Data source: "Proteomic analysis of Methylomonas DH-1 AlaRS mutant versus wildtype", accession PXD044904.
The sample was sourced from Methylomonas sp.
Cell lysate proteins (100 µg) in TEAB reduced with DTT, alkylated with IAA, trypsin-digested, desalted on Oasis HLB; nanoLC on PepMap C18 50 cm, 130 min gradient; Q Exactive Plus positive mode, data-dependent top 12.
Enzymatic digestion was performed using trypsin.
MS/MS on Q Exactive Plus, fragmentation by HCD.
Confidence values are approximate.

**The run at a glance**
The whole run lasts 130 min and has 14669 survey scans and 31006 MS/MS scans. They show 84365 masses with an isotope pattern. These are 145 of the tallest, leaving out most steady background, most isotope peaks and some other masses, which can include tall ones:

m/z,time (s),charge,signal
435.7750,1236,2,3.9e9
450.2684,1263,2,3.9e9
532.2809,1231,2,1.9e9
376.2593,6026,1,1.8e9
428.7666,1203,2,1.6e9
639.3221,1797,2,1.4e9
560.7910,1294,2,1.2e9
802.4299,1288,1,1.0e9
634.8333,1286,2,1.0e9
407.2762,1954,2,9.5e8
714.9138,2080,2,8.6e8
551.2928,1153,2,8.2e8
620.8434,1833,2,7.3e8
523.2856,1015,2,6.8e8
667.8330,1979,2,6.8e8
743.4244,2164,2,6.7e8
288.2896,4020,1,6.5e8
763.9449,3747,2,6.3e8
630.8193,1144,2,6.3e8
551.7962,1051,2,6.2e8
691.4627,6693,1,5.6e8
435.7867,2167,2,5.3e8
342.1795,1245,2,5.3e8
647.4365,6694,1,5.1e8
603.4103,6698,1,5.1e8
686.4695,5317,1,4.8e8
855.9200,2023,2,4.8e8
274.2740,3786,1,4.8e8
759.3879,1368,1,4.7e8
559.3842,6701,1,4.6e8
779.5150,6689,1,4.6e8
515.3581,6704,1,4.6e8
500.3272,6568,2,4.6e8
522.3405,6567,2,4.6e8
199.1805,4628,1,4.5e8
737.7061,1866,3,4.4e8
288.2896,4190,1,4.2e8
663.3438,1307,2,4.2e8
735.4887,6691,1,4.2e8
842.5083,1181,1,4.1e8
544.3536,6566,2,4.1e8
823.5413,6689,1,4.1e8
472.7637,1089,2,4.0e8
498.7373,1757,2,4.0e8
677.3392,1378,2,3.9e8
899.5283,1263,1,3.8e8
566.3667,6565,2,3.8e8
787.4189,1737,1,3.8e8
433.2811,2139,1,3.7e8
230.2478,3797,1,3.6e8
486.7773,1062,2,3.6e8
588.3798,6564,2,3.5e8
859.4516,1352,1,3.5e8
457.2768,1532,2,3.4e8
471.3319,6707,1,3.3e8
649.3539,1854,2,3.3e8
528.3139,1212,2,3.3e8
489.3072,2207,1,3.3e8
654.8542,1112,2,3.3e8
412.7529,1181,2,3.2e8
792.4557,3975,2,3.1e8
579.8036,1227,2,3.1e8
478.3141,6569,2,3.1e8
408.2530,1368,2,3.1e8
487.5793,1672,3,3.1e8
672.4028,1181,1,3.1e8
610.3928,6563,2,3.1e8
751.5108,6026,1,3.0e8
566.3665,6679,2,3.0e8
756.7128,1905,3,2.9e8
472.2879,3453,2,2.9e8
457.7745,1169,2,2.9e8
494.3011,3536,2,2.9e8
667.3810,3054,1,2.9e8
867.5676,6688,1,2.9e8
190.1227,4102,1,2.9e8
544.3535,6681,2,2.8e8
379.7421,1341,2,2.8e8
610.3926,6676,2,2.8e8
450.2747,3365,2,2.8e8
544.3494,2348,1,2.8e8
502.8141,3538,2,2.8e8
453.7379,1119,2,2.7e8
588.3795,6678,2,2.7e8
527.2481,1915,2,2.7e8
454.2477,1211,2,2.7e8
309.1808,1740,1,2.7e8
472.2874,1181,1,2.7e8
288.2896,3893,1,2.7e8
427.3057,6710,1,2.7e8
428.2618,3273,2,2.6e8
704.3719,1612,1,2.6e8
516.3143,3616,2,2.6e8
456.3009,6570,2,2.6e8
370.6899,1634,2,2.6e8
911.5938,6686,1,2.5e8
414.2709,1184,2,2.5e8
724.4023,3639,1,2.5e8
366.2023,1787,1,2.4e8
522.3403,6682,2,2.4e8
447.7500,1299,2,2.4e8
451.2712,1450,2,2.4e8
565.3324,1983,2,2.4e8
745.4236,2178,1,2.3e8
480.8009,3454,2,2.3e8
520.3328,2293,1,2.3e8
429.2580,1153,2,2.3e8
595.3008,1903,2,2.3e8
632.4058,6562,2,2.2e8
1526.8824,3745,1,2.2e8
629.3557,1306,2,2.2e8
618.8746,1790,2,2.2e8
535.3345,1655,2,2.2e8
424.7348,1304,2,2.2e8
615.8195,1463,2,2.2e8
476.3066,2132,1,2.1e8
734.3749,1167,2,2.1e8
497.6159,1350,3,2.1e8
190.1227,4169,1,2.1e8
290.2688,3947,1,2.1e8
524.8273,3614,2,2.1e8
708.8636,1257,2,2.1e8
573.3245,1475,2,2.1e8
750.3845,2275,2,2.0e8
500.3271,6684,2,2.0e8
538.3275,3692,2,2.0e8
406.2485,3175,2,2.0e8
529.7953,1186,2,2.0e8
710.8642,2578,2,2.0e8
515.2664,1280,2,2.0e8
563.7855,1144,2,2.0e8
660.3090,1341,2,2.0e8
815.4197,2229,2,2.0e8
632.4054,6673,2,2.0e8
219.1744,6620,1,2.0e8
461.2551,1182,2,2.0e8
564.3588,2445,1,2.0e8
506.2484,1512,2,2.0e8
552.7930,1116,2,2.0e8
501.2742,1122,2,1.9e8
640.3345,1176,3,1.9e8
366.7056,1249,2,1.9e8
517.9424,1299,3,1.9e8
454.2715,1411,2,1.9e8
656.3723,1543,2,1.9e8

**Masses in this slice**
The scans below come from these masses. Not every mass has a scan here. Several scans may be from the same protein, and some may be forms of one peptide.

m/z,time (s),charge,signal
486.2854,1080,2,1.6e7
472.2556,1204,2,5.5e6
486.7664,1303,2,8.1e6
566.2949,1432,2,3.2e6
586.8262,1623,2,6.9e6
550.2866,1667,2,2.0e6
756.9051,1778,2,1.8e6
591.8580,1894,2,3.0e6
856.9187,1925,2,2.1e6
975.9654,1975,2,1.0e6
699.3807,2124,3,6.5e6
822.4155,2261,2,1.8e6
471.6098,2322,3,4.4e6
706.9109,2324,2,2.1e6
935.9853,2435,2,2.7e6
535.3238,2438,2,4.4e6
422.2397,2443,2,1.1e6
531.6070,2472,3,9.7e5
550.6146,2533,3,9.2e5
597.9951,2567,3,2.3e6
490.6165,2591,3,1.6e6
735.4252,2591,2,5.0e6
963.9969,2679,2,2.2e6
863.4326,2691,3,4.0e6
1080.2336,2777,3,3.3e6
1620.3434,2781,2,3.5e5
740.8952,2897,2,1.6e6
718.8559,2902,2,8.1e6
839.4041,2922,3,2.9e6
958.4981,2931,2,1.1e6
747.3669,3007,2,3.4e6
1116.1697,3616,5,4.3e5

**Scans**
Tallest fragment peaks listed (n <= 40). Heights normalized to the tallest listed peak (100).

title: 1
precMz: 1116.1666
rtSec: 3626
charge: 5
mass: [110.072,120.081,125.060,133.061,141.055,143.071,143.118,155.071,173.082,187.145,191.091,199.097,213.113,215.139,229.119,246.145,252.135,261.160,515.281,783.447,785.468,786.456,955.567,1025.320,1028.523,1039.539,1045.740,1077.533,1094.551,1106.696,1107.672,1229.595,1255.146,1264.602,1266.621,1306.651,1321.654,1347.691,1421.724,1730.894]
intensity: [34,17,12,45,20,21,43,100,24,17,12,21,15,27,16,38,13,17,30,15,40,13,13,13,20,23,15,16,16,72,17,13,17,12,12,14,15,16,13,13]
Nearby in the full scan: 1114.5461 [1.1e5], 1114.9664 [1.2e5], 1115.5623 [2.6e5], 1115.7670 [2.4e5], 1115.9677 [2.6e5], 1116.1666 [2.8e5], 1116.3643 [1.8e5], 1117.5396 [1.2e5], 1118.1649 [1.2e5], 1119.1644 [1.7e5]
Putative peptide: not identified

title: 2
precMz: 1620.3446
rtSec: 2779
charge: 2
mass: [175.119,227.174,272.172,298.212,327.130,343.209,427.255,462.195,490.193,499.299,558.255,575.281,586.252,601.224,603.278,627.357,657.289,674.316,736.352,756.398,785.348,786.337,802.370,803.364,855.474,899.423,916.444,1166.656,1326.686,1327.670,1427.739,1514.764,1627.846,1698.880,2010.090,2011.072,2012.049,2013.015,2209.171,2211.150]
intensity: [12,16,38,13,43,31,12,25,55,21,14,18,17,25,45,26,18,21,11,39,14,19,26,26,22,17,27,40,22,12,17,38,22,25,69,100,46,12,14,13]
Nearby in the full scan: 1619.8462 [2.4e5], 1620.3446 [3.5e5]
Putative peptide: ILAEPDNYIAQPTLALSTC[+57.0215]PTLVEQGVAPR picked at isotope +2 (0.99)
Assigned peaks: 175.119 is y(1), 227.174 is b(2), 272.172 is y(2), 298.212 is b(3), 327.130 is internal PDN, 343.209 is y(3), 427.255 is b(4), 490.193 is internal PDNY, 499.299 is y(5), 603.278 is internal PDNYI, 627.357 is y(6), 674.316 is internal PDNYIA, 736.352 is b(7)-NH3, 756.398 is y(7), 855.474 is y(8), 899.423 is b(8)-NH3, 916.444 is b(8), 1166.656 is y(11), 1326.686 is y(12), 1427.739 is y(13), 1514.764 is y(14), 1627.846 is y(15), 1698.880 is y(16), 2010.090 is y(19), 2209.171 is y(21)

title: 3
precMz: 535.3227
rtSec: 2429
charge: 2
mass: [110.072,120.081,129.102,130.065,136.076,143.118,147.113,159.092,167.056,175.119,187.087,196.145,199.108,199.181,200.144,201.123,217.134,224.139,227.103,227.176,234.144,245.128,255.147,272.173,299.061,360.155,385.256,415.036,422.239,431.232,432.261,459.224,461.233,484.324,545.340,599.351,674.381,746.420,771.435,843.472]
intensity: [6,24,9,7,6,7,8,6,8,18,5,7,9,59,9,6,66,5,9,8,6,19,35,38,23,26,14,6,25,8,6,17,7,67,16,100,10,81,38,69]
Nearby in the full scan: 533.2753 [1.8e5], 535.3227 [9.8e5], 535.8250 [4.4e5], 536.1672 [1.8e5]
Putative peptide: LIPFDVIPR (0.99)
Assigned peaks: 120.081 is Imm-F, 175.119 is y(1), 199.181 is a(2), 217.134 is internal PF-CO, 227.176 is b(2), 245.128 is internal PF, 255.147 is y(2)-NH3, 272.173 is y(2), 360.155 is internal PFD, 385.256 is y(3), 422.239 is y(7)(2+), 459.224 is internal PFDV, 484.324 is y(4), 599.351 is y(5), 746.420 is y(6), 843.472 is y(7)

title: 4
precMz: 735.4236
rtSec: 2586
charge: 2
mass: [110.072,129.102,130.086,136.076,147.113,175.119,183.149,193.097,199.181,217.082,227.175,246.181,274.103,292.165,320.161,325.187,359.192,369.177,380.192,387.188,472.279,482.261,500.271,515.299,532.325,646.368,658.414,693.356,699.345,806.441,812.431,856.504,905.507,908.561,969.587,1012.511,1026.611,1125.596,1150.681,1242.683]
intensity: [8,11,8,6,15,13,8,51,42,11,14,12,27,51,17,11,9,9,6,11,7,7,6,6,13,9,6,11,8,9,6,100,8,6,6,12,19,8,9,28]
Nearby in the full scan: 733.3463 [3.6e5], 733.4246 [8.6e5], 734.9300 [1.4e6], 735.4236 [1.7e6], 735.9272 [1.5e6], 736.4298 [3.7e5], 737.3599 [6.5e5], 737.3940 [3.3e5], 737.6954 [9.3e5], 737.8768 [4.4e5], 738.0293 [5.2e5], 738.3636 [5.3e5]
Putative peptide: [+57.0215]-YVLEHLAELVVK (0.70); none of these (0.30)
Assigned peaks: 110.072 is Imm-H, 129.102 is y(1)-H2O, 130.086 is y(1)-NH3, 136.076 is Imm-Y, 147.113 is y(1), 193.097 is a(1), 246.181 is y(2), 292.165 is a(2), 320.161 is b(2), 380.192 is internal LEH, 658.414 is y(6), 699.345 is b(5), 812.431 is b(6), 908.561 is y(8), 1012.511 is b(8), 1125.596 is b(9), 1150.681 is y(10)

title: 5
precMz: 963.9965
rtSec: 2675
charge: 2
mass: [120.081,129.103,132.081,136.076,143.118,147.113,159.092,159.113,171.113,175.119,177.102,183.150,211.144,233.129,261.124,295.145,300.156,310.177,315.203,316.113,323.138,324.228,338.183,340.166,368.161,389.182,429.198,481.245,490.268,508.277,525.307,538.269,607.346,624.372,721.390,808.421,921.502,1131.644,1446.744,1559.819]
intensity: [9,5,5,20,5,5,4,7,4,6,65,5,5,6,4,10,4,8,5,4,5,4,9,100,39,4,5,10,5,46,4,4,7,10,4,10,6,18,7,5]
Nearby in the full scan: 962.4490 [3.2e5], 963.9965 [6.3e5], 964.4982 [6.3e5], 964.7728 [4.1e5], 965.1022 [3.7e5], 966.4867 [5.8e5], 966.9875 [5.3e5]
Putative peptide: [+57.0215]-FYLGEEPILSNVPTYK (0.75); none of these (0.25)
Assigned peaks: 120.081 is Imm-F, 129.103 is y(1)-H2O, 136.076 is Imm-Y, 143.118 is internal LG-CO, 147.113 is y(1), 171.113 is internal LG, 177.102 is a(1), 183.150 is internal PI-CO, 211.144 is internal PI, 300.156 is internal LGE, 310.177 is y(2), 316.113 is internal GEE, 324.228 is internal PIL, 340.166 is a(2), 368.161 is b(2), 429.198 is internal LGEE, 481.245 is b(3), 490.268 is y(4)-H2O, 508.277 is y(4), 525.307 is internal PILSN, 538.269 is b(4), 607.346 is y(5), 624.372 is internal PILSNV, 721.390 is y(6), 808.421 is y(7), 921.502 is y(8), 1131.644 is y(10), 1446.744 is y(13), 1559.819 is y(14)

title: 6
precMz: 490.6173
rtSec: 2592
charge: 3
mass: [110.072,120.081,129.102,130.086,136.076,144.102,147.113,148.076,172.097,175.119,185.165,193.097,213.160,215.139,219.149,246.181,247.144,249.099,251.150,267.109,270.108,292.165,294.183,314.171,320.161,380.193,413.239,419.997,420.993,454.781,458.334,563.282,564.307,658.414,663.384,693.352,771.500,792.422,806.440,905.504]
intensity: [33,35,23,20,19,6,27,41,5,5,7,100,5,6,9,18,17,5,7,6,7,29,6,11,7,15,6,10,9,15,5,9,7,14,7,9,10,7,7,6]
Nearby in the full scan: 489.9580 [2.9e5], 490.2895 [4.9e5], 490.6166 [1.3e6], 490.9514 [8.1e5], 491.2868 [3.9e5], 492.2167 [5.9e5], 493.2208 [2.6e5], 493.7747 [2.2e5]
Putative peptide: [+57.0215]-YVLEHLAELVVK (0.70); none of these (0.30)
Assigned peaks: 110.072 is Imm-H, 129.102 is y(1)-H2O, 130.086 is y(1)-NH3, 136.076 is Imm-Y, 147.113 is y(1), 185.165 is internal VL-CO, 193.097 is a(1), 213.160 is internal VL, 246.181 is y(2), 249.099 is internal EH-H2O, 251.150 is internal HL, 267.109 is internal EH, 292.165 is a(2), 314.171 is internal LAE, 320.161 is b(2), 380.193 is internal LEH, 413.239 is internal AELV, 454.781 is y(8)(2+), 458.334 is y(4), 658.414 is y(6), 771.500 is y(7)

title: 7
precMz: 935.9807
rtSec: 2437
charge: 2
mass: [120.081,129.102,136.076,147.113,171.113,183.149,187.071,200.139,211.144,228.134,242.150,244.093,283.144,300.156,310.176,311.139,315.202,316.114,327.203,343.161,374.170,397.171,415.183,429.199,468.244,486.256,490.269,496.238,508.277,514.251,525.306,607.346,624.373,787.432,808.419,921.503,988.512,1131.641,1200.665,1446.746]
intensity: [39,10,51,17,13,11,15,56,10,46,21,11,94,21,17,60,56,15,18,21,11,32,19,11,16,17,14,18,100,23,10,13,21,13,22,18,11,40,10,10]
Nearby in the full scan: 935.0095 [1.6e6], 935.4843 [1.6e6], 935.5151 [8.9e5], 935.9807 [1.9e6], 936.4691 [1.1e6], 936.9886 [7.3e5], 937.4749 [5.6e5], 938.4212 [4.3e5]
Putative peptide: FYLGEEPILSNVPTYK picked at isotope +1 (0.90)
Assigned peaks: 120.081 is Imm-F, 129.102 is y(1)-H2O, 136.076 is Imm-Y, 147.113 is y(1), 171.113 is internal LG, 183.149 is internal PI-CO, 187.071 is internal GE, 211.144 is internal PI, 283.144 is a(2), 300.156 is internal LGE, 310.176 is y(2), 311.139 is b(2), 316.114 is internal GEE, 429.199 is internal LGEE, 490.269 is y(4)-H2O, 508.277 is y(4), 525.306 is internal PILSN, 607.346 is y(5), 624.373 is internal PILSNV, 808.419 is y(7), 921.503 is y(8), 1131.641 is y(10), 1446.746 is y(13)

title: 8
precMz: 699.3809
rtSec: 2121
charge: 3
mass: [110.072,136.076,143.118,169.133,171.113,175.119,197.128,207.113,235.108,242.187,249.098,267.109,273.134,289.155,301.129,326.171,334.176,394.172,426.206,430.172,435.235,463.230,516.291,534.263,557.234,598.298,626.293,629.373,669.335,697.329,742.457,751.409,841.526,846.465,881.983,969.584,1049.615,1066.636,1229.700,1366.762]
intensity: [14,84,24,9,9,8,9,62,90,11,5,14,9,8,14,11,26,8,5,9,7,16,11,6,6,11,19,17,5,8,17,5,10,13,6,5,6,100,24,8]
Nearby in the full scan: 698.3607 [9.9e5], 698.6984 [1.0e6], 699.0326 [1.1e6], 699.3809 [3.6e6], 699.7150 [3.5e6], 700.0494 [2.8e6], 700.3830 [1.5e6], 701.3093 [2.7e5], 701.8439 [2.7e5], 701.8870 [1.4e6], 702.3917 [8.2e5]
Putative peptide: YAVAPVEHYPQVLLNNLR (0.99)
Assigned peaks: 110.072 is Imm-H, 136.076 is Imm-Y, 143.118 is internal AV-CO, 169.133 is internal PV-CO, 171.113 is internal AV, 175.119 is y(1), 197.128 is internal PV, 207.113 is a(2), 235.108 is b(2), 249.098 is internal EH-H2O, 267.109 is internal EH, 273.134 is internal HY-CO, 301.129 is internal HY, 326.171 is internal PVE, 334.176 is b(3), 430.172 is internal EHY, 463.230 is internal PVEH, 516.291 is y(4), 626.293 is internal PVEHY, 629.373 is y(5), 669.335 is b(12)-NH3(2+), 742.457 is y(6), 841.526 is y(7), 846.465 is y(14)(2+), 881.983 is y(15)(2+), 969.584 is y(8), 1049.615 is y(9)-NH3, 1066.636 is y(9), 1229.700 is y(10), 1366.762 is y(11)

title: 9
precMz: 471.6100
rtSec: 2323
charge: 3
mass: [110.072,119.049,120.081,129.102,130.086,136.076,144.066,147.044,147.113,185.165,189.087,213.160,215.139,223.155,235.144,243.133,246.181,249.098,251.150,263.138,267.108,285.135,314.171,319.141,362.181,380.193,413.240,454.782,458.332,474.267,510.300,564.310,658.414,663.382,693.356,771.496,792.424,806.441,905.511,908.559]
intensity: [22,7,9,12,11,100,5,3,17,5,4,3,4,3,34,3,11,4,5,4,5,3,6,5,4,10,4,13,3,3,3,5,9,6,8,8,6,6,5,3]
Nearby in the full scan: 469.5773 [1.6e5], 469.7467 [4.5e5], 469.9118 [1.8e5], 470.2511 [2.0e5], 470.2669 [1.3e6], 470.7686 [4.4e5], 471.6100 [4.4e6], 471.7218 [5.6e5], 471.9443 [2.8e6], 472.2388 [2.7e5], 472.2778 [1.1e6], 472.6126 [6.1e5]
Putative peptide: YVLEHLAELVVK (0.99)
Assigned peaks: 110.072 is Imm-H, 129.102 is y(1)-H2O, 130.086 is y(1)-NH3, 136.076 is Imm-Y, 147.113 is y(1), 185.165 is internal VL-CO, 213.160 is internal VL, 215.139 is internal LE-CO, 223.155 is internal HL-CO, 235.144 is a(2), 243.133 is internal LE, 246.181 is y(2), 249.098 is internal EH-H2O, 251.150 is internal HL, 263.138 is b(2), 267.108 is internal EH, 314.171 is internal LAE, 362.181 is internal LEH-H2O, 380.193 is internal LEH, 413.240 is internal AELV, 454.782 is y(8)(2+), 458.332 is y(4), 510.300 is y(9)-H2O(2+), 658.414 is y(6), 771.496 is y(7), 908.559 is y(8)

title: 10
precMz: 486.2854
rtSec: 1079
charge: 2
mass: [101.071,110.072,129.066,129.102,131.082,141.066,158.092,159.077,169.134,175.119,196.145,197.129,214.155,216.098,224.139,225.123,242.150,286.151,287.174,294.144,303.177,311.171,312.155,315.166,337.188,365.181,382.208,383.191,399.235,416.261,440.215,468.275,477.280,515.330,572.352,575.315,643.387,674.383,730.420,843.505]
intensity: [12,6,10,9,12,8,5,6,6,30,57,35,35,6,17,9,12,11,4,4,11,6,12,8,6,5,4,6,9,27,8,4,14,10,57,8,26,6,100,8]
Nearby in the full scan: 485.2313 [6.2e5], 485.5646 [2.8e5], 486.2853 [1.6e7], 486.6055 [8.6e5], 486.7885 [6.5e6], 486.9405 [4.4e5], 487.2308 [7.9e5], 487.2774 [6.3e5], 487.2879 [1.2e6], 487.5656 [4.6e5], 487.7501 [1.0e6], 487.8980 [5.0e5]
Putative peptide: QLSAGVIQR (0.99)
Assigned peaks: 101.071 is a(1), 129.066 is internal AG, 131.082 is internal SA-CO, 141.066 is internal SA-H2O, 158.092 is y(1)-NH3, 159.077 is internal SA, 175.119 is y(1), 214.155 is a(2), 216.098 is internal SAG, 224.139 is b(2)-H2O, 225.123 is b(2)-NH3, 242.150 is b(2), 286.151 is y(2)-NH3, 303.177 is y(2), 311.171 is b(3)-H2O, 312.155 is b(3)-NH3, 315.166 is internal SAGV, 382.208 is b(4)-H2O, 383.191 is b(4)-NH3, 399.235 is y(3)-NH3, 416.261 is y(3), 440.215 is b(5)-NH3, 477.280 is parent-H2O(2+), 515.330 is y(4), 572.352 is y(5), 643.387 is y(6), 730.420 is y(7), 843.505 is y(8)

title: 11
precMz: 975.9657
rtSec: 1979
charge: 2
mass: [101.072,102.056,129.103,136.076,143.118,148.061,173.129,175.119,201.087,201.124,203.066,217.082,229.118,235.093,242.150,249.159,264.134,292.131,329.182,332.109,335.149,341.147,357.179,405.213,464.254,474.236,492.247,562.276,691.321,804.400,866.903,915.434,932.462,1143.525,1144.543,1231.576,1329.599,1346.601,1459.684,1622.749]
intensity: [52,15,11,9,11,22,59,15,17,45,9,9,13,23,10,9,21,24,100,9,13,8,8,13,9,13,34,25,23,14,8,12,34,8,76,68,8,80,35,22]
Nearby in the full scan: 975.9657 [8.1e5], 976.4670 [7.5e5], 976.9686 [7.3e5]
Putative peptide: SIQYIDSPDQIENLC[+57.0215]R (0.99)
Assigned peaks: 101.072 is Imm-Q, 102.056 is Imm-E, 136.076 is Imm-Y, 173.129 is a(2), 175.119 is y(1), 201.124 is b(2), 203.066 is internal DS, 229.118 is internal ID, 242.150 is internal IQ, 264.134 is internal QY-CO, 292.131 is internal QY, 329.182 is b(3), 335.149 is y(2), 341.147 is internal PDQ, 357.179 is internal DQI, 405.213 is internal IQY, 464.254 is a(4), 474.236 is b(4)-H2O, 492.247 is b(4), 562.276 is y(4), 691.321 is y(5), 804.400 is y(6), 866.903 is y(14)-H2O(2+), 915.434 is y(7)-NH3, 932.462 is y(7), 1144.543 is y(9), 1231.576 is y(10), 1346.601 is y(11), 1459.684 is y(12), 1622.749 is y(13)

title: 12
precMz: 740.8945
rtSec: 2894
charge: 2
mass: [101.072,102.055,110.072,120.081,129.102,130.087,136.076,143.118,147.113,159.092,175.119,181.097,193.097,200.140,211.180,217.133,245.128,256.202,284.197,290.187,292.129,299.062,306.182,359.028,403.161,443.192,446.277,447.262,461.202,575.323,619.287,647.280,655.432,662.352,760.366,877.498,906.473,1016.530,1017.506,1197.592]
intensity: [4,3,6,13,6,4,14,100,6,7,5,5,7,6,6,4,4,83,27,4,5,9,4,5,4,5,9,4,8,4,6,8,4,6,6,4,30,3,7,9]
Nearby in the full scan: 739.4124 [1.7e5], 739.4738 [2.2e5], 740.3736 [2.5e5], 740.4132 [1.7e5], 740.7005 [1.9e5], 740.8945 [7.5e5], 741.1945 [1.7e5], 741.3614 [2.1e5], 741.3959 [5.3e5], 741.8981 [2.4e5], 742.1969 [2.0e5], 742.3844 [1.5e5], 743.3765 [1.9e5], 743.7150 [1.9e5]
Putative peptide: [+57.0215]-LLYQPFSEWLK (0.70); none of these (0.30)
Assigned peaks: 101.072 is Imm-Q, 102.055 is Imm-E, 120.081 is Imm-F, 129.102 is y(1)-H2O, 130.087 is y(1)-NH3, 136.076 is Imm-Y, 143.118 is a(1), 147.113 is y(1), 159.092 is Imm-W, 217.133 is internal PF-CO, 245.128 is internal PF, 256.202 is a(2), 284.197 is b(2), 292.129 is internal YQ, 403.161 is internal SEW, 446.277 is y(3), 447.262 is b(3), 461.202 is internal PFSE, 575.323 is b(4), 647.280 is internal PFSEW, 662.352 is y(5), 760.366 is internal PFSEWL, 906.473 is b(7), 1016.530 is y(8)-H2O, 1017.506 is b(8)-H2O, 1197.592 is y(9)

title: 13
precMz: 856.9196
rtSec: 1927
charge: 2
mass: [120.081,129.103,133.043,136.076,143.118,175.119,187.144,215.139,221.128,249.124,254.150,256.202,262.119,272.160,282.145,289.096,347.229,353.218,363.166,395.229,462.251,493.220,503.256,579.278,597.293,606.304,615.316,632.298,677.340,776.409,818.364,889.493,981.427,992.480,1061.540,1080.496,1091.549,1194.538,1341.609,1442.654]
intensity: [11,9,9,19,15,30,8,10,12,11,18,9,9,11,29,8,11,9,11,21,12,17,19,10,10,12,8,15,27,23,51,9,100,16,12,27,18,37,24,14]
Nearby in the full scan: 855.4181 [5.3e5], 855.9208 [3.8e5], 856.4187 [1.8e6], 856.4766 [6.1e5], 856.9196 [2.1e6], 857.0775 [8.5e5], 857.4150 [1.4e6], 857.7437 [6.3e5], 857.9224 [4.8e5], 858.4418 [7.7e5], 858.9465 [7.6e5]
Putative peptide: VGITFNVYGEEAGAER picked at isotope +1 (0.99)
Assigned peaks: 120.081 is Imm-F, 129.103 is a(2), 136.076 is Imm-Y, 175.119 is y(1), 187.144 is internal IT-CO, 215.139 is internal IT, 221.128 is internal TF-CO, 249.124 is internal TF, 254.150 is internal GIT-H2O, 262.119 is internal FN, 272.160 is internal GIT, 353.218 is b(4)-H2O, 363.166 is internal TFN, 503.256 is y(5), 615.316 is b(6)-NH3, 632.298 is y(6), 818.364 is y(8), 981.427 is y(9), 1080.496 is y(10), 1194.538 is y(11), 1341.609 is y(12), 1442.654 is y(13)

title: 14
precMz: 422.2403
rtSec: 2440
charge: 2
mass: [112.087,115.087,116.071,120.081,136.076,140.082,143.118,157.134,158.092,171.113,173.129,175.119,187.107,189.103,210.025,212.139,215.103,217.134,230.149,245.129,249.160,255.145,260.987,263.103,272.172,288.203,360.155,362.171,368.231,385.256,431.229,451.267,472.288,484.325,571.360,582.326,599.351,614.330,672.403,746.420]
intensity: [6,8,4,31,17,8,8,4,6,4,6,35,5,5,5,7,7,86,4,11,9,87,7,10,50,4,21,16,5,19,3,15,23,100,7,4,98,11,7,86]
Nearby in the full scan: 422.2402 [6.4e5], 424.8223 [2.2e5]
Against scan 3, the neutral mass is about 226.16 Da lighter. Recurring here: that scan's y(1), y(2), y(3), y(4), y(5) and y(6).
Putative peptide: PFDVIPR (0.99)
Assigned peaks: 112.087 is Imm-R-NH3, 120.081 is Imm-F, 158.092 is y(1)-NH3, 175.119 is y(1), 187.107 is internal DV-CO, 215.103 is internal DV, 217.134 is a(2), 245.129 is b(2), 255.145 is y(2)-NH3, 263.103 is internal FD, 272.172 is y(2), 360.155 is b(3), 362.171 is internal FDV, 368.231 is y(3)-NH3, 385.256 is y(3), 484.325 is y(4), 582.326 is y(5)-NH3, 599.351 is y(5), 746.420 is y(6)

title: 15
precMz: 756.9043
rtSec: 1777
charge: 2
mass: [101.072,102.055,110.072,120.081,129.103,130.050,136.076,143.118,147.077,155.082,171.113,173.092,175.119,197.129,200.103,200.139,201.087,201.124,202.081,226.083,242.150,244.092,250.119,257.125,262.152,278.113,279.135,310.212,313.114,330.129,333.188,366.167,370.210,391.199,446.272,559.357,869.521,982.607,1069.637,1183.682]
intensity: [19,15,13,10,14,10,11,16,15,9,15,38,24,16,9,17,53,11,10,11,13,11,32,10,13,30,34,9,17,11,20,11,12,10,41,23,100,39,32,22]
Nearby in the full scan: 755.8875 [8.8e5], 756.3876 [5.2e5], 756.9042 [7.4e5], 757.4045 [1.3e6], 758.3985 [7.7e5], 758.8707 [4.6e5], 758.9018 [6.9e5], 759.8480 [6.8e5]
Putative peptide: AEENSLNPVILASR (0.99)
Assigned peaks: 102.055 is Imm-E, 173.092 is a(2), 175.119 is y(1), 197.129 is internal PV, 201.087 is b(2), 201.124 is internal SL, 202.081 is internal NS, 226.083 is internal EN-H2O, 244.092 is internal EN, 262.152 is y(2), 310.212 is internal PVI, 330.129 is b(3), 333.188 is y(3), 446.272 is y(4), 559.357 is y(5), 869.521 is y(8), 982.607 is y(9), 1069.637 is y(10), 1183.682 is y(11)

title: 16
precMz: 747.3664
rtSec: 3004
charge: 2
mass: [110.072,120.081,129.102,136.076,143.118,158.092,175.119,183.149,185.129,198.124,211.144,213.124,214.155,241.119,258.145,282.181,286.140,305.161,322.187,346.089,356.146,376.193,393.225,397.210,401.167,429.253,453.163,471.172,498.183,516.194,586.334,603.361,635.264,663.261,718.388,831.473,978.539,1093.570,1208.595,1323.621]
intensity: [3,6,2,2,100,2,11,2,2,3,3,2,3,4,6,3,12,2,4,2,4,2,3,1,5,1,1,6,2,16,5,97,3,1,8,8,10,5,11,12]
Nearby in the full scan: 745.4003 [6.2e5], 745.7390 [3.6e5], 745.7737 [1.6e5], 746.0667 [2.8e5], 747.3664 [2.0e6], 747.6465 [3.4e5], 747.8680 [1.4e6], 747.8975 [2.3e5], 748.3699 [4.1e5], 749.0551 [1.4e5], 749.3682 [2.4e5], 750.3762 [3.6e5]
Putative peptide: [+57.0215]-IDDDFLDPLAFR (0.90)
Assigned peaks: 120.081 is Imm-F, 143.118 is a(1), 158.092 is y(1)-NH3, 175.119 is y(1), 183.149 is internal PL-CO, 185.129 is internal LA, 211.144 is internal PL, 258.145 is a(2), 282.181 is internal PLA, 286.140 is b(2), 305.161 is y(2)-NH3, 322.187 is y(2), 346.089 is internal DDD, 393.225 is y(3), 397.210 is internal DPLA, 401.167 is b(3), 429.253 is internal PLAF, 498.183 is b(4)-H2O, 516.194 is b(4), 586.334 is y(5)-NH3, 603.361 is y(5), 635.264 is a(5), 663.261 is b(5), 718.388 is y(6), 831.473 is y(7), 978.539 is y(8), 1093.570 is y(9), 1208.595 is y(10), 1323.621 is y(11)

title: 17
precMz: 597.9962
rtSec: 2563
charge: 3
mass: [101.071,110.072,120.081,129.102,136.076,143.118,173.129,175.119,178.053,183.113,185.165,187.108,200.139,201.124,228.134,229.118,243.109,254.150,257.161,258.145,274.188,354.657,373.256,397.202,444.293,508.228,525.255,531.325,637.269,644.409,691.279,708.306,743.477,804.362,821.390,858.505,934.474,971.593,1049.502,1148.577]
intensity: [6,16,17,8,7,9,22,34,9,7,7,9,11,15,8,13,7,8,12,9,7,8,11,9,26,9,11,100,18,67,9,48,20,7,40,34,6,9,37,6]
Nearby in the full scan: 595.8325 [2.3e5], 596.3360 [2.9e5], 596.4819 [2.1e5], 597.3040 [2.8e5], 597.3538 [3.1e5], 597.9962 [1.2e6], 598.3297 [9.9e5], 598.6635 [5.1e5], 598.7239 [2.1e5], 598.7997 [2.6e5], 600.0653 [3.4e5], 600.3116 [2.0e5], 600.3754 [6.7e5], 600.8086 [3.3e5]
Putative peptide: NQQHEAILDVLSAVVR (0.99)
Assigned peaks: 101.071 is Imm-Q, 110.072 is Imm-H, 173.129 is internal LS-CO, 175.119 is y(1), 183.113 is internal LS-H2O, 201.124 is internal LS, 229.118 is internal LD, 243.109 is b(2), 257.161 is y(2)-NH3, 258.145 is internal SAV, 274.188 is y(2), 354.657 is b(6)(2+), 373.256 is y(3), 444.293 is y(4), 508.228 is b(4), 525.255 is b(9)(2+), 531.325 is y(5), 637.269 is b(5), 644.409 is y(6), 691.279 is b(6)-NH3, 708.306 is b(6), 743.477 is y(7), 804.362 is b(7)-NH3, 821.390 is b(7), 858.505 is y(8), 934.474 is b(8), 971.593 is y(9), 1049.502 is b(9), 1148.577 is b(10)

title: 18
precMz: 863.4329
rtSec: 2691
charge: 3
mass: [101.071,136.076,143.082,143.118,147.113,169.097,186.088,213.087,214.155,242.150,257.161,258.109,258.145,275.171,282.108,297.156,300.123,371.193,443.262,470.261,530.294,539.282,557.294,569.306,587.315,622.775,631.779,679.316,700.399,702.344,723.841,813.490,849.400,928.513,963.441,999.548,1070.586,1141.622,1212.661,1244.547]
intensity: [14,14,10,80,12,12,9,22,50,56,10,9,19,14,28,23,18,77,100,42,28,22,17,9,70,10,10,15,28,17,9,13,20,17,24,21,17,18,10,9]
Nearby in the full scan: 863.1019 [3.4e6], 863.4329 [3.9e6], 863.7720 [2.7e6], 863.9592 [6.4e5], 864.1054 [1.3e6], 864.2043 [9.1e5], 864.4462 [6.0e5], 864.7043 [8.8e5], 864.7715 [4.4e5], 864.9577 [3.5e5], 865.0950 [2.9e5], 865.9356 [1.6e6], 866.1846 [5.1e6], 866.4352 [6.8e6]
Putative peptide: unknown

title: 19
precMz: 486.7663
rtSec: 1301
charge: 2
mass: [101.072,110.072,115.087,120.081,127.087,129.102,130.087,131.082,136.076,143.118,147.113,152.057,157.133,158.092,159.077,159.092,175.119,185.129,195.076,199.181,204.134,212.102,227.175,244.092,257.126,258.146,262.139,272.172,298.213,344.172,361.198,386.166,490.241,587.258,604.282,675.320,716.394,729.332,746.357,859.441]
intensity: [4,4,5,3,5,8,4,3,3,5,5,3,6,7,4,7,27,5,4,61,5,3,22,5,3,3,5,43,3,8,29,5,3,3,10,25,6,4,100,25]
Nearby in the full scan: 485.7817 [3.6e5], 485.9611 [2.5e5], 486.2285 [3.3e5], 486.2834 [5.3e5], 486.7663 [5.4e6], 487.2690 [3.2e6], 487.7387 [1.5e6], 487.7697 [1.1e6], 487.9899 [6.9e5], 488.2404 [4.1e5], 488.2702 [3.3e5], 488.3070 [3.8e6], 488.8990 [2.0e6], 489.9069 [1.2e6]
Putative peptide: ILAANEWR (0.99)
Assigned peaks: 157.133 is internal LA-CO, 158.092 is y(1)-NH3, 159.092 is Imm-W, 175.119 is y(1), 185.129 is internal LA, 199.181 is a(2), 227.175 is b(2), 244.092 is internal NE, 257.126 is internal AAN, 298.213 is b(3), 344.172 is y(2)-NH3, 361.198 is y(2), 386.166 is internal AANE, 490.241 is y(3), 587.258 is y(4)-NH3, 604.282 is y(4), 675.320 is y(5), 729.332 is y(6)-NH3, 746.357 is y(6), 859.441 is y(7)

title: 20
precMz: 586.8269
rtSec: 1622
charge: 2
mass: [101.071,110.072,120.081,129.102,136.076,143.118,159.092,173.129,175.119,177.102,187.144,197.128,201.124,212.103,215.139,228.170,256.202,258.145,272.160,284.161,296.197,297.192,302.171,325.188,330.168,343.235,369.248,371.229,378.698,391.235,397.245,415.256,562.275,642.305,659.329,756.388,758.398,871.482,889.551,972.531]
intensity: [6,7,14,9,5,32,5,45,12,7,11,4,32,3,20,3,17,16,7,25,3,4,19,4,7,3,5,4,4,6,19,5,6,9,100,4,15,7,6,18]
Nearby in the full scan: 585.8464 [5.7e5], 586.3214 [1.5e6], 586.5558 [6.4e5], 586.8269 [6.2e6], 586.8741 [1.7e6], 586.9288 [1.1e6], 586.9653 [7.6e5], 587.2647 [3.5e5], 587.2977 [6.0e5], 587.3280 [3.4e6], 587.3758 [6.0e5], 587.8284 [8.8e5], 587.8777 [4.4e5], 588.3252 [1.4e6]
Putative peptide: TVTLVPGGLC[+57.0215]R (0.99)
Assigned peaks: 173.129 is a(2), 175.119 is y(1), 187.144 is internal TL-CO, 197.128 is internal VP, 201.124 is b(2), 212.103 is internal PGG, 215.139 is internal TL, 284.161 is b(3)-H2O, 302.171 is b(3), 325.188 is internal PGGL, 330.168 is y(6)(2+), 397.245 is b(4)-H2O, 415.256 is b(4), 562.275 is y(5), 642.305 is y(6)-NH3, 659.329 is y(6), 758.398 is y(7), 871.482 is y(8), 972.531 is y(9)

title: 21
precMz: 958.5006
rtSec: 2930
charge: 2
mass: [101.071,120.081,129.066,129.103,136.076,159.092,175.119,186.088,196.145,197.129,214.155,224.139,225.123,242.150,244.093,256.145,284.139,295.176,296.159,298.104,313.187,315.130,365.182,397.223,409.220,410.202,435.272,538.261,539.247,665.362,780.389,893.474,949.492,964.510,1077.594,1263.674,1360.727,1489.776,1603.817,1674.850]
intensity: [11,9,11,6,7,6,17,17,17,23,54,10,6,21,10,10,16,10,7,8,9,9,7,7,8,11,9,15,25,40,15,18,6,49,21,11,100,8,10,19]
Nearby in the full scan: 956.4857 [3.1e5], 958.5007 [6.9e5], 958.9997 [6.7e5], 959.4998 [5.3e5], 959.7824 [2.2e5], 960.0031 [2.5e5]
Putative peptide: QIANEPWIALDTEFLR (0.99)
Assigned peaks: 101.071 is a(1), 120.081 is Imm-F, 159.092 is Imm-W, 175.119 is y(1), 186.088 is internal AN, 214.155 is a(2), 224.139 is b(2)-H2O, 225.123 is b(2)-NH3, 242.150 is b(2), 244.093 is internal NE, 256.145 is internal PW-CO, 284.139 is internal PW, 295.176 is b(3)-H2O, 296.159 is b(3)-NH3, 313.187 is b(3), 315.130 is internal ANE, 397.223 is internal PWI, 409.220 is b(4)-H2O, 410.202 is b(4)-NH3, 435.272 is y(3), 538.261 is b(5)-H2O, 539.247 is b(5)-NH3, 665.362 is y(5), 780.389 is y(6), 893.474 is y(7), 949.492 is parent-H2O(2+), 964.510 is y(8), 1077.594 is y(9), 1263.674 is y(10), 1360.727 is y(11), 1489.776 is y(12), 1603.817 is y(13), 1674.850 is y(14)

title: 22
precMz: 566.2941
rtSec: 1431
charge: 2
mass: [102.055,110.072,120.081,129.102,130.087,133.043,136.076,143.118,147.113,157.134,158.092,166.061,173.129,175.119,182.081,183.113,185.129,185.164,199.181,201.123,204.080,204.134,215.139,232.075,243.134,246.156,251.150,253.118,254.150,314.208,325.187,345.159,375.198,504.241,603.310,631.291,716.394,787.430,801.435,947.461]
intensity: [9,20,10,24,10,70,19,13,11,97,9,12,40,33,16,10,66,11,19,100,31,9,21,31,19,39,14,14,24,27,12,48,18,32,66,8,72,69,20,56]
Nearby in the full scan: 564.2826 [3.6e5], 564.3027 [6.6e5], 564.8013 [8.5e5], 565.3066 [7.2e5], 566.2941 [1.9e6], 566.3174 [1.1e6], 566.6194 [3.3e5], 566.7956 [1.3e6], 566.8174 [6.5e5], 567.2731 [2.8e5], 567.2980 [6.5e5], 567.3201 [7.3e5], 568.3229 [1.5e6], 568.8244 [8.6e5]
Putative peptide: ALC[+57.0215]ALVEEAR (0.99)
Assigned peaks: 102.055 is Imm-E, 133.043 is Imm-C(cam), 157.134 is a(2), 158.092 is y(1)-NH3, 175.119 is y(1), 185.129 is b(2), 204.080 is internal C[+57.0215]A-CO, 232.075 is internal C[+57.0215]A, 246.156 is y(2), 345.159 is b(3), 375.198 is y(3), 504.241 is y(4), 603.310 is y(5), 716.394 is y(6), 787.430 is y(7), 947.461 is y(8)

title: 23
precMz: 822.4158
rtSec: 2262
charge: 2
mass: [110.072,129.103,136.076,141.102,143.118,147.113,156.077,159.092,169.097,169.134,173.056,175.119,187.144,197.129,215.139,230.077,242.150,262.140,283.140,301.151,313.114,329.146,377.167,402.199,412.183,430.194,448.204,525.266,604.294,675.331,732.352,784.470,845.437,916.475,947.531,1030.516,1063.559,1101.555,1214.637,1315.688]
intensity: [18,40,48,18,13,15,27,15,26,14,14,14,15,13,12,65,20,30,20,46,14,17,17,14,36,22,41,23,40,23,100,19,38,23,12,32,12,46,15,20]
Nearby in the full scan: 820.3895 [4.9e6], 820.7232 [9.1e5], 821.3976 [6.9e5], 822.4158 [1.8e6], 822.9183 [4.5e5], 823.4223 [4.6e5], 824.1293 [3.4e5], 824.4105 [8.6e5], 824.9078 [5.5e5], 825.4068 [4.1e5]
Putative peptide: N[+0.9840]GGVTLANAIGAGVADDK (0.98)
Assigned peaks: 129.103 is y(1)-H2O, 147.113 is y(1), 173.056 is b(2), 187.144 is internal TL-CO, 197.129 is internal TL-H2O, 215.139 is internal TL, 230.077 is b(3), 242.150 is internal AIG, 262.140 is y(2), 301.151 is a(4), 329.146 is b(4), 377.167 is y(3), 402.199 is a(5), 412.183 is b(5)-H2O, 430.194 is b(5), 448.204 is y(4), 525.266 is b(6)-H2O, 604.294 is y(6), 675.331 is y(7), 732.352 is y(8), 845.437 is y(9), 916.475 is y(10), 1030.516 is y(11), 1101.555 is y(12), 1214.637 is y(13), 1315.688 is y(14)

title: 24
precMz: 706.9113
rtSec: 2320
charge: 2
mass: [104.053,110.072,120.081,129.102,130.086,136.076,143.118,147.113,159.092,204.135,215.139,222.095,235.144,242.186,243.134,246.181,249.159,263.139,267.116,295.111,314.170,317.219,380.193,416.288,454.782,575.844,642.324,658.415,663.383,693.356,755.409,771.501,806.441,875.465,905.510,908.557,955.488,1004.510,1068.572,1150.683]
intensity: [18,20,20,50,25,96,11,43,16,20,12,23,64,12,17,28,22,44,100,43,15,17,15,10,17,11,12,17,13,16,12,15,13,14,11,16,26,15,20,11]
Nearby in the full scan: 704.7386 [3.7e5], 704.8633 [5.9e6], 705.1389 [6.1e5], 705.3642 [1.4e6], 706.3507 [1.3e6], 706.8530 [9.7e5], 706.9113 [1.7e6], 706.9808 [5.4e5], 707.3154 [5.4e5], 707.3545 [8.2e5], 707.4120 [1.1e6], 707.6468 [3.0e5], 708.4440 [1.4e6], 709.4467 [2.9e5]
Same neutral mass as scan 9, in a different charge state and at about the same time. Recurring here: scan 9's b(2), y(1), y(2), y(6), y(7), y(8) and y(8)(2+).
Putative peptide: YVLEHLAELVVK (0.99)
Assigned peaks: 110.072 is Imm-H, 129.102 is y(1)-H2O, 130.086 is y(1)-NH3, 136.076 is Imm-Y, 147.113 is y(1), 215.139 is internal LE-CO, 235.144 is a(2), 243.134 is internal LE, 246.181 is y(2), 263.139 is b(2), 314.170 is internal LAE, 380.193 is internal LEH, 454.782 is y(8)(2+), 575.844 is y(10)(2+), 642.324 is b(5), 658.415 is y(6), 755.409 is b(6), 771.501 is y(7), 908.557 is y(8), 955.488 is b(8), 1068.572 is b(9), 1150.683 is y(10)
Further peaks fit a co-eluting peptide: MYIEAMEQVLGK (2+, m/z 706.35): 204.135 is y(2), 295.111 is b(2), 317.219 is y(3), 416.288 is y(4), 875.465 is y(8), 1004.510 is y(9)

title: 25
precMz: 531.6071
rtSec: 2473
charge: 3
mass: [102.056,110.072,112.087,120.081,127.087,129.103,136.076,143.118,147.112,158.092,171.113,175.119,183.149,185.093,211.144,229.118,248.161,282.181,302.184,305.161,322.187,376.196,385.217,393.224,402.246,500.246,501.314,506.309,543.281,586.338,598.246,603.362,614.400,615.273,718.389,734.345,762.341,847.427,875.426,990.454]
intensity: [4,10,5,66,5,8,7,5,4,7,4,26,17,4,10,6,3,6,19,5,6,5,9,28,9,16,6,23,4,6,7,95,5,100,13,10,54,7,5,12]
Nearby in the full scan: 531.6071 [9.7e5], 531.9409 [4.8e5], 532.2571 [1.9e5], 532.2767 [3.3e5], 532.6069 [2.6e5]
Relative to scan 16, the neutral mass is about 99.08 Da heavier. The peaks in common include scan 16's y(1), y(2), y(3), y(5) and y(6). Shifted by that mass: that scan's b(2) to 385.217 (b(3) here), b(3) to 500.246 (b(4) here), b(4) to 615.273 (b(5) here), b(5) to 762.341 (b(6) here).
Putative peptide: RIDDDFLDPLAFR (0.99)
Assigned peaks: 112.087 is Imm-R-NH3, 120.081 is Imm-F, 127.087 is b(2)-NH3(2+), 158.092 is y(1)-NH3, 175.119 is y(1), 183.149 is internal PL-CO, 211.144 is internal PL, 229.118 is internal ID, 282.181 is internal PLA, 302.184 is y(5)(2+), 305.161 is y(2)-NH3, 322.187 is y(2), 376.196 is y(3)-NH3, 385.217 is b(3), 393.224 is y(3), 500.246 is b(4), 506.309 is y(4), 586.338 is y(5)-NH3, 598.246 is b(5)-NH3, 603.362 is y(5), 615.273 is b(5), 718.389 is y(6), 734.345 is a(6), 762.341 is b(6), 847.427 is a(7), 875.426 is b(7), 990.454 is b(8)

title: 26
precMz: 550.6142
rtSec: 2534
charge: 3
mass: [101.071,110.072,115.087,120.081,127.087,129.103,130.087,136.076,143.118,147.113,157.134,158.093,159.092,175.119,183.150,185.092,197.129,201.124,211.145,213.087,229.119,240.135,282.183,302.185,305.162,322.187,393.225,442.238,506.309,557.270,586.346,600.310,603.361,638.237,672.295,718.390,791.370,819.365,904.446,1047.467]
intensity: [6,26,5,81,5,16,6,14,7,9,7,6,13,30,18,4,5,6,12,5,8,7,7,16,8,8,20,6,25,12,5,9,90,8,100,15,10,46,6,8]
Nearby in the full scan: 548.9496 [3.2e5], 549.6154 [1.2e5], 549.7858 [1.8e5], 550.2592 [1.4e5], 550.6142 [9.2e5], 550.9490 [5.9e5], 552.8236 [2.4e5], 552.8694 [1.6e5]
Against scan 25, this peptide measures about 57.02 Da heavier. Shared peaks include that scan's y(1), y(2), y(3), y(4), y(5), y(5)(2+) and y(6). Moved by the same mass: that scan's b(3) to 442.238, b(4) to 557.270, b(5) to 672.295, b(6) to 819.365, b(8) to 1047.467.
Putative peptide: [+57.0215]-RIDDDFLDPLAFR (0.70); none of these (0.30)
Assigned peaks: 120.081 is Imm-F, 158.093 is y(1)-NH3, 175.119 is y(1), 183.150 is internal PL-CO, 185.092 is internal DP-CO, 201.124 is internal ID-CO, 211.145 is internal PL, 213.087 is internal DP, 229.119 is internal ID, 282.183 is internal PLA, 302.185 is y(5)(2+), 305.162 is y(2)-NH3, 322.187 is y(2), 393.225 is y(3), 442.238 is b(3), 506.309 is y(4), 557.270 is b(4), 603.361 is y(5), 672.295 is b(5), 718.390 is y(6), 791.370 is a(6), 819.365 is b(6), 1047.467 is b(8)

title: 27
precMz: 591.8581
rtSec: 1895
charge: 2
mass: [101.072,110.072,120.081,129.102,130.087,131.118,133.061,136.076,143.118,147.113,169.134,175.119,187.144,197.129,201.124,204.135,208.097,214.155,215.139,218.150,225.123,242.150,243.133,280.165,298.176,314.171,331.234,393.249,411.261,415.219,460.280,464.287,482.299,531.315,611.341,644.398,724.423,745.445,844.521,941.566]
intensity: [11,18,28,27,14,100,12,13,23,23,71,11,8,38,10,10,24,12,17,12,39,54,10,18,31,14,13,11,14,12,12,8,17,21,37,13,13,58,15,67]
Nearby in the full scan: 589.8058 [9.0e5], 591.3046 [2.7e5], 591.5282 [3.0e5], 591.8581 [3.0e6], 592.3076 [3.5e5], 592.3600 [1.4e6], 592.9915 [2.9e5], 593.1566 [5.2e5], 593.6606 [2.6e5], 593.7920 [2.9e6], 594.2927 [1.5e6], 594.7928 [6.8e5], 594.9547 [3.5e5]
Putative peptide: LQPVTLAELAK (0.99)
Assigned peaks: 101.072 is Imm-Q, 129.102 is y(1)-H2O, 130.087 is y(1)-NH3, 147.113 is y(1), 201.124 is y(2)-NH3, 214.155 is a(2), 218.150 is y(2), 225.123 is b(2)-NH3, 242.150 is b(2), 280.165 is internal PVT-H2O, 298.176 is internal PVT, 314.171 is internal LAE, 331.234 is y(3), 411.261 is internal PVTL, 415.219 is internal TLAE, 460.280 is y(4), 482.299 is internal PVTLA, 531.315 is y(5), 611.341 is internal PVTLAE, 644.398 is y(6), 745.445 is y(7), 844.521 is y(8), 941.566 is y(9)

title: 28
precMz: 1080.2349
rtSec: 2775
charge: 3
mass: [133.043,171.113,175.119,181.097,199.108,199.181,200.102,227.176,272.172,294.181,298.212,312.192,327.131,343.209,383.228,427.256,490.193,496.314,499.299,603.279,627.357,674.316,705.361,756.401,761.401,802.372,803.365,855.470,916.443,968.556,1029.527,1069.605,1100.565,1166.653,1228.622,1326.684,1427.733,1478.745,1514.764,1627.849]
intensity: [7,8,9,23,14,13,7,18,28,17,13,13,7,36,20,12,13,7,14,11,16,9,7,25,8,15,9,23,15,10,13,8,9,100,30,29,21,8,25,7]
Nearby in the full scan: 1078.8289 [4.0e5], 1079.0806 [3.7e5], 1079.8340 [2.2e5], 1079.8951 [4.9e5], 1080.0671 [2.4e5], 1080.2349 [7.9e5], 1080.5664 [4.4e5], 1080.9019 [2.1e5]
Putative peptide: ILAEPDNYIAQPTLALSTC[+57.0215]PTLVEQGVAPR picked at isotope +1 (0.99)
Assigned peaks: 133.043 is Imm-C(cam), 171.113 is internal VA, 175.119 is y(1), 181.097 is internal PT-H2O, 199.108 is internal PT, 199.181 is a(2), 200.102 is internal AQ, 227.176 is b(2), 272.172 is y(2), 294.181 is internal PTL-H2O, 298.212 is b(3), 312.192 is internal PTL, 327.131 is internal PDN, 343.209 is y(3), 383.228 is internal PTLA, 427.256 is b(4), 490.193 is internal PDNY, 496.314 is internal PTLAL, 499.299 is y(5), 603.279 is internal PDNYI, 627.357 is y(6), 674.316 is internal PDNYIA, 705.361 is y(13)-H2O(2+), 756.401 is y(7), 855.470 is y(8), 916.443 is b(8), 968.556 is y(9), 1029.527 is b(9), 1069.605 is y(10), 1100.565 is b(10), 1166.653 is y(11), 1228.622 is b(11), 1326.684 is y(12), 1427.733 is y(13), 1514.764 is y(14), 1627.849 is y(15)

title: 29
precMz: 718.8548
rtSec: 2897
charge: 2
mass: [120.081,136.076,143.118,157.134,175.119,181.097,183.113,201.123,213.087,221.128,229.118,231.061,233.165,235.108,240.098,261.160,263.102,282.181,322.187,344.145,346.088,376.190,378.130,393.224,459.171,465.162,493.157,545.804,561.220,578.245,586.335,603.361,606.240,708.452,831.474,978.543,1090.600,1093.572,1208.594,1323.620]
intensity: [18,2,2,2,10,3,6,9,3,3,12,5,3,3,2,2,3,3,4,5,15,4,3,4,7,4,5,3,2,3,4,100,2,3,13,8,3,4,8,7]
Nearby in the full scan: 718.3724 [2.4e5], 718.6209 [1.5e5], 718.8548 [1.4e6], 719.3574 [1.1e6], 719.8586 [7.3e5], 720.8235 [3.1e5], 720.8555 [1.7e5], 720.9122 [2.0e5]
Relative to scan 16, the neutral mass is about 57.02 Da lighter. The peaks in common include that scan's y(2), y(3), y(5), y(7), y(8), y(9), y(10) and y(11). Shifted by that mass: scan 16's b(2) to 229.118, b(3) to 344.145, b(4) to 459.171, b(5) to 606.240.
Putative peptide: IDDDFLDPLAFR (0.99)
Assigned peaks: 120.081 is Imm-F, 175.119 is y(1), 201.123 is a(2), 213.087 is internal DP, 229.118 is b(2), 231.061 is internal DD, 233.165 is internal FL-CO, 235.108 is internal DF-CO, 261.160 is internal FL, 263.102 is internal DF, 282.181 is internal PLA, 322.187 is y(2), 344.145 is b(3), 346.088 is internal DDD, 376.190 is internal DFL, 378.130 is internal DDF, 393.224 is y(3), 459.171 is b(4), 493.157 is internal DDDF, 578.245 is a(5), 586.335 is y(5)-NH3, 603.361 is y(5), 606.240 is b(5), 831.474 is y(7), 978.543 is y(8), 1093.572 is y(9), 1208.594 is y(10), 1323.620 is y(11)

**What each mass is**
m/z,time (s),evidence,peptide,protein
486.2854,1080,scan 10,QLSAGVIQR,Circularly permuted ATP-grasp type 2 domain-containing protein (A0A177NX68)
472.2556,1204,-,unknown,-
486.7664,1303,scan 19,ILAANEWR,Circularly permuted ATP-grasp type 2 domain-containing protein (A0A177NX68)
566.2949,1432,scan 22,ALC[+57.0215]ALVEEAR,rnd
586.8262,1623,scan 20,TVTLVPGGLC[+57.0215]R,Circularly permuted ATP-grasp type 2 domain-containing protein (A0A177NX68)
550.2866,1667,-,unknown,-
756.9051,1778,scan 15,AEENSLNPVILASR,rnd
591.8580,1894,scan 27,LQPVTLAELAK,rnd
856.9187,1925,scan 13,VGITFNVYGEEAGAER picked at isotope +1,Circularly permuted ATP-grasp type 2 domain-containing protein (A0A177NX68)
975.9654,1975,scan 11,SIQYIDSPDQIENLC[+57.0215]R,rnd
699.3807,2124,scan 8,YAVAPVEHYPQVLLNNLR,Circularly permuted ATP-grasp type 2 domain-containing protein (A0A177NX68)
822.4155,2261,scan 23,N[+0.9840]GGVTLANAIGAGVADDK,Circularly permuted ATP-grasp type 2 domain-containing protein (A0A177NX68)
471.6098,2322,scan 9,YVLEHLAELVVK,Circularly permuted ATP-grasp type 2 domain-containing protein (A0A177NX68)
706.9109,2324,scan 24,YVLEHLAELVVK,Circularly permuted ATP-grasp type 2 domain-containing protein (A0A177NX68)
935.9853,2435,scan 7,FYLGEEPILSNVPTYK picked at isotope +1,Circularly permuted ATP-grasp type 2 domain-containing protein (A0A177NX68)
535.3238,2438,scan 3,LIPFDVIPR,Circularly permuted ATP-grasp type 2 domain-containing protein (A0A177NX68)
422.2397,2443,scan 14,PFDVIPR,Circularly permuted ATP-grasp type 2 domain-containing protein (A0A177NX68)
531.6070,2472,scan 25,RIDDDFLDPLAFR,Circularly permuted ATP-grasp type 2 domain-containing protein (A0A177NX68)
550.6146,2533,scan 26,[+57.0215]-RIDDDFLDPLAFR (uncertain),"Circularly permuted ATP-grasp type 2 domain-containing protein (A0A177NX68), if the peptide is right"
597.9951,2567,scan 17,NQQHEAILDVLSAVVR,rnd
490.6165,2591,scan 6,[+57.0215]-YVLEHLAELVVK (uncertain),"Circularly permuted ATP-grasp type 2 domain-containing protein (A0A177NX68), if the peptide is right"
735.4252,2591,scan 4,[+57.0215]-YVLEHLAELVVK (uncertain),"Circularly permuted ATP-grasp type 2 domain-containing protein (A0A177NX68), if the peptide is right"
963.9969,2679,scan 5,[+57.0215]-FYLGEEPILSNVPTYK (uncertain),"Circularly permuted ATP-grasp type 2 domain-containing protein (A0A177NX68), if the peptide is right"
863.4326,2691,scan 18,unknown,-
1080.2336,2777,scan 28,ILAEPDNYIAQPTLALSTC[+57.0215]PTLVEQGVAPR picked at isotope +1,Circularly permuted ATP-grasp type 2 domain-containing protein (A0A177NX68)
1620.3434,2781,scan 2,ILAEPDNYIAQPTLALSTC[+57.0215]PTLVEQGVAPR picked at isotope +2,Circularly permuted ATP-grasp type 2 domain-containing protein (A0A177NX68)
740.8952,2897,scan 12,[+57.0215]-LLYQPFSEWLK (uncertain),"Circularly permuted ATP-grasp type 2 domain-containing protein (A0A177NX68), if the peptide is right"
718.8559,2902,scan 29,IDDDFLDPLAFR,Circularly permuted ATP-grasp type 2 domain-containing protein (A0A177NX68)
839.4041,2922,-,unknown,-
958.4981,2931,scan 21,QIANEPWIALDTEFLR,rnd
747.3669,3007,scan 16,[+57.0215]-IDDDFLDPLAFR,Circularly permuted ATP-grasp type 2 domain-containing protein (A0A177NX68)
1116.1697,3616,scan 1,unknown,-

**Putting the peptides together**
- Scans 2, 3, 7, 8, 9, 10, 13, 14, 16, 19, 20, 23, 24, 25, 28 and 29: 13 peptides of Circularly permuted ATP-grasp type 2 domain-containing protein (A1356_02620, A0A177NX68, Methylomonas koyamae). These scans cover residues 50-91, 188-205, 273-285, 301-318, 330-345, 354-365, 393-422 and 435-445 of its 475 residues. Scans 4, 5, 6, 12 and 26 may belong here too.
- Scans 11, 15, 17, 21, 22 and 27: 6 peptides of Ribonuclease D (rnd, A0AA91I6L5, Methylomonas koyamae). These scans cover residues 2-33, 250-260, 275-284, 301-316 and 319-332 of its 382 residues.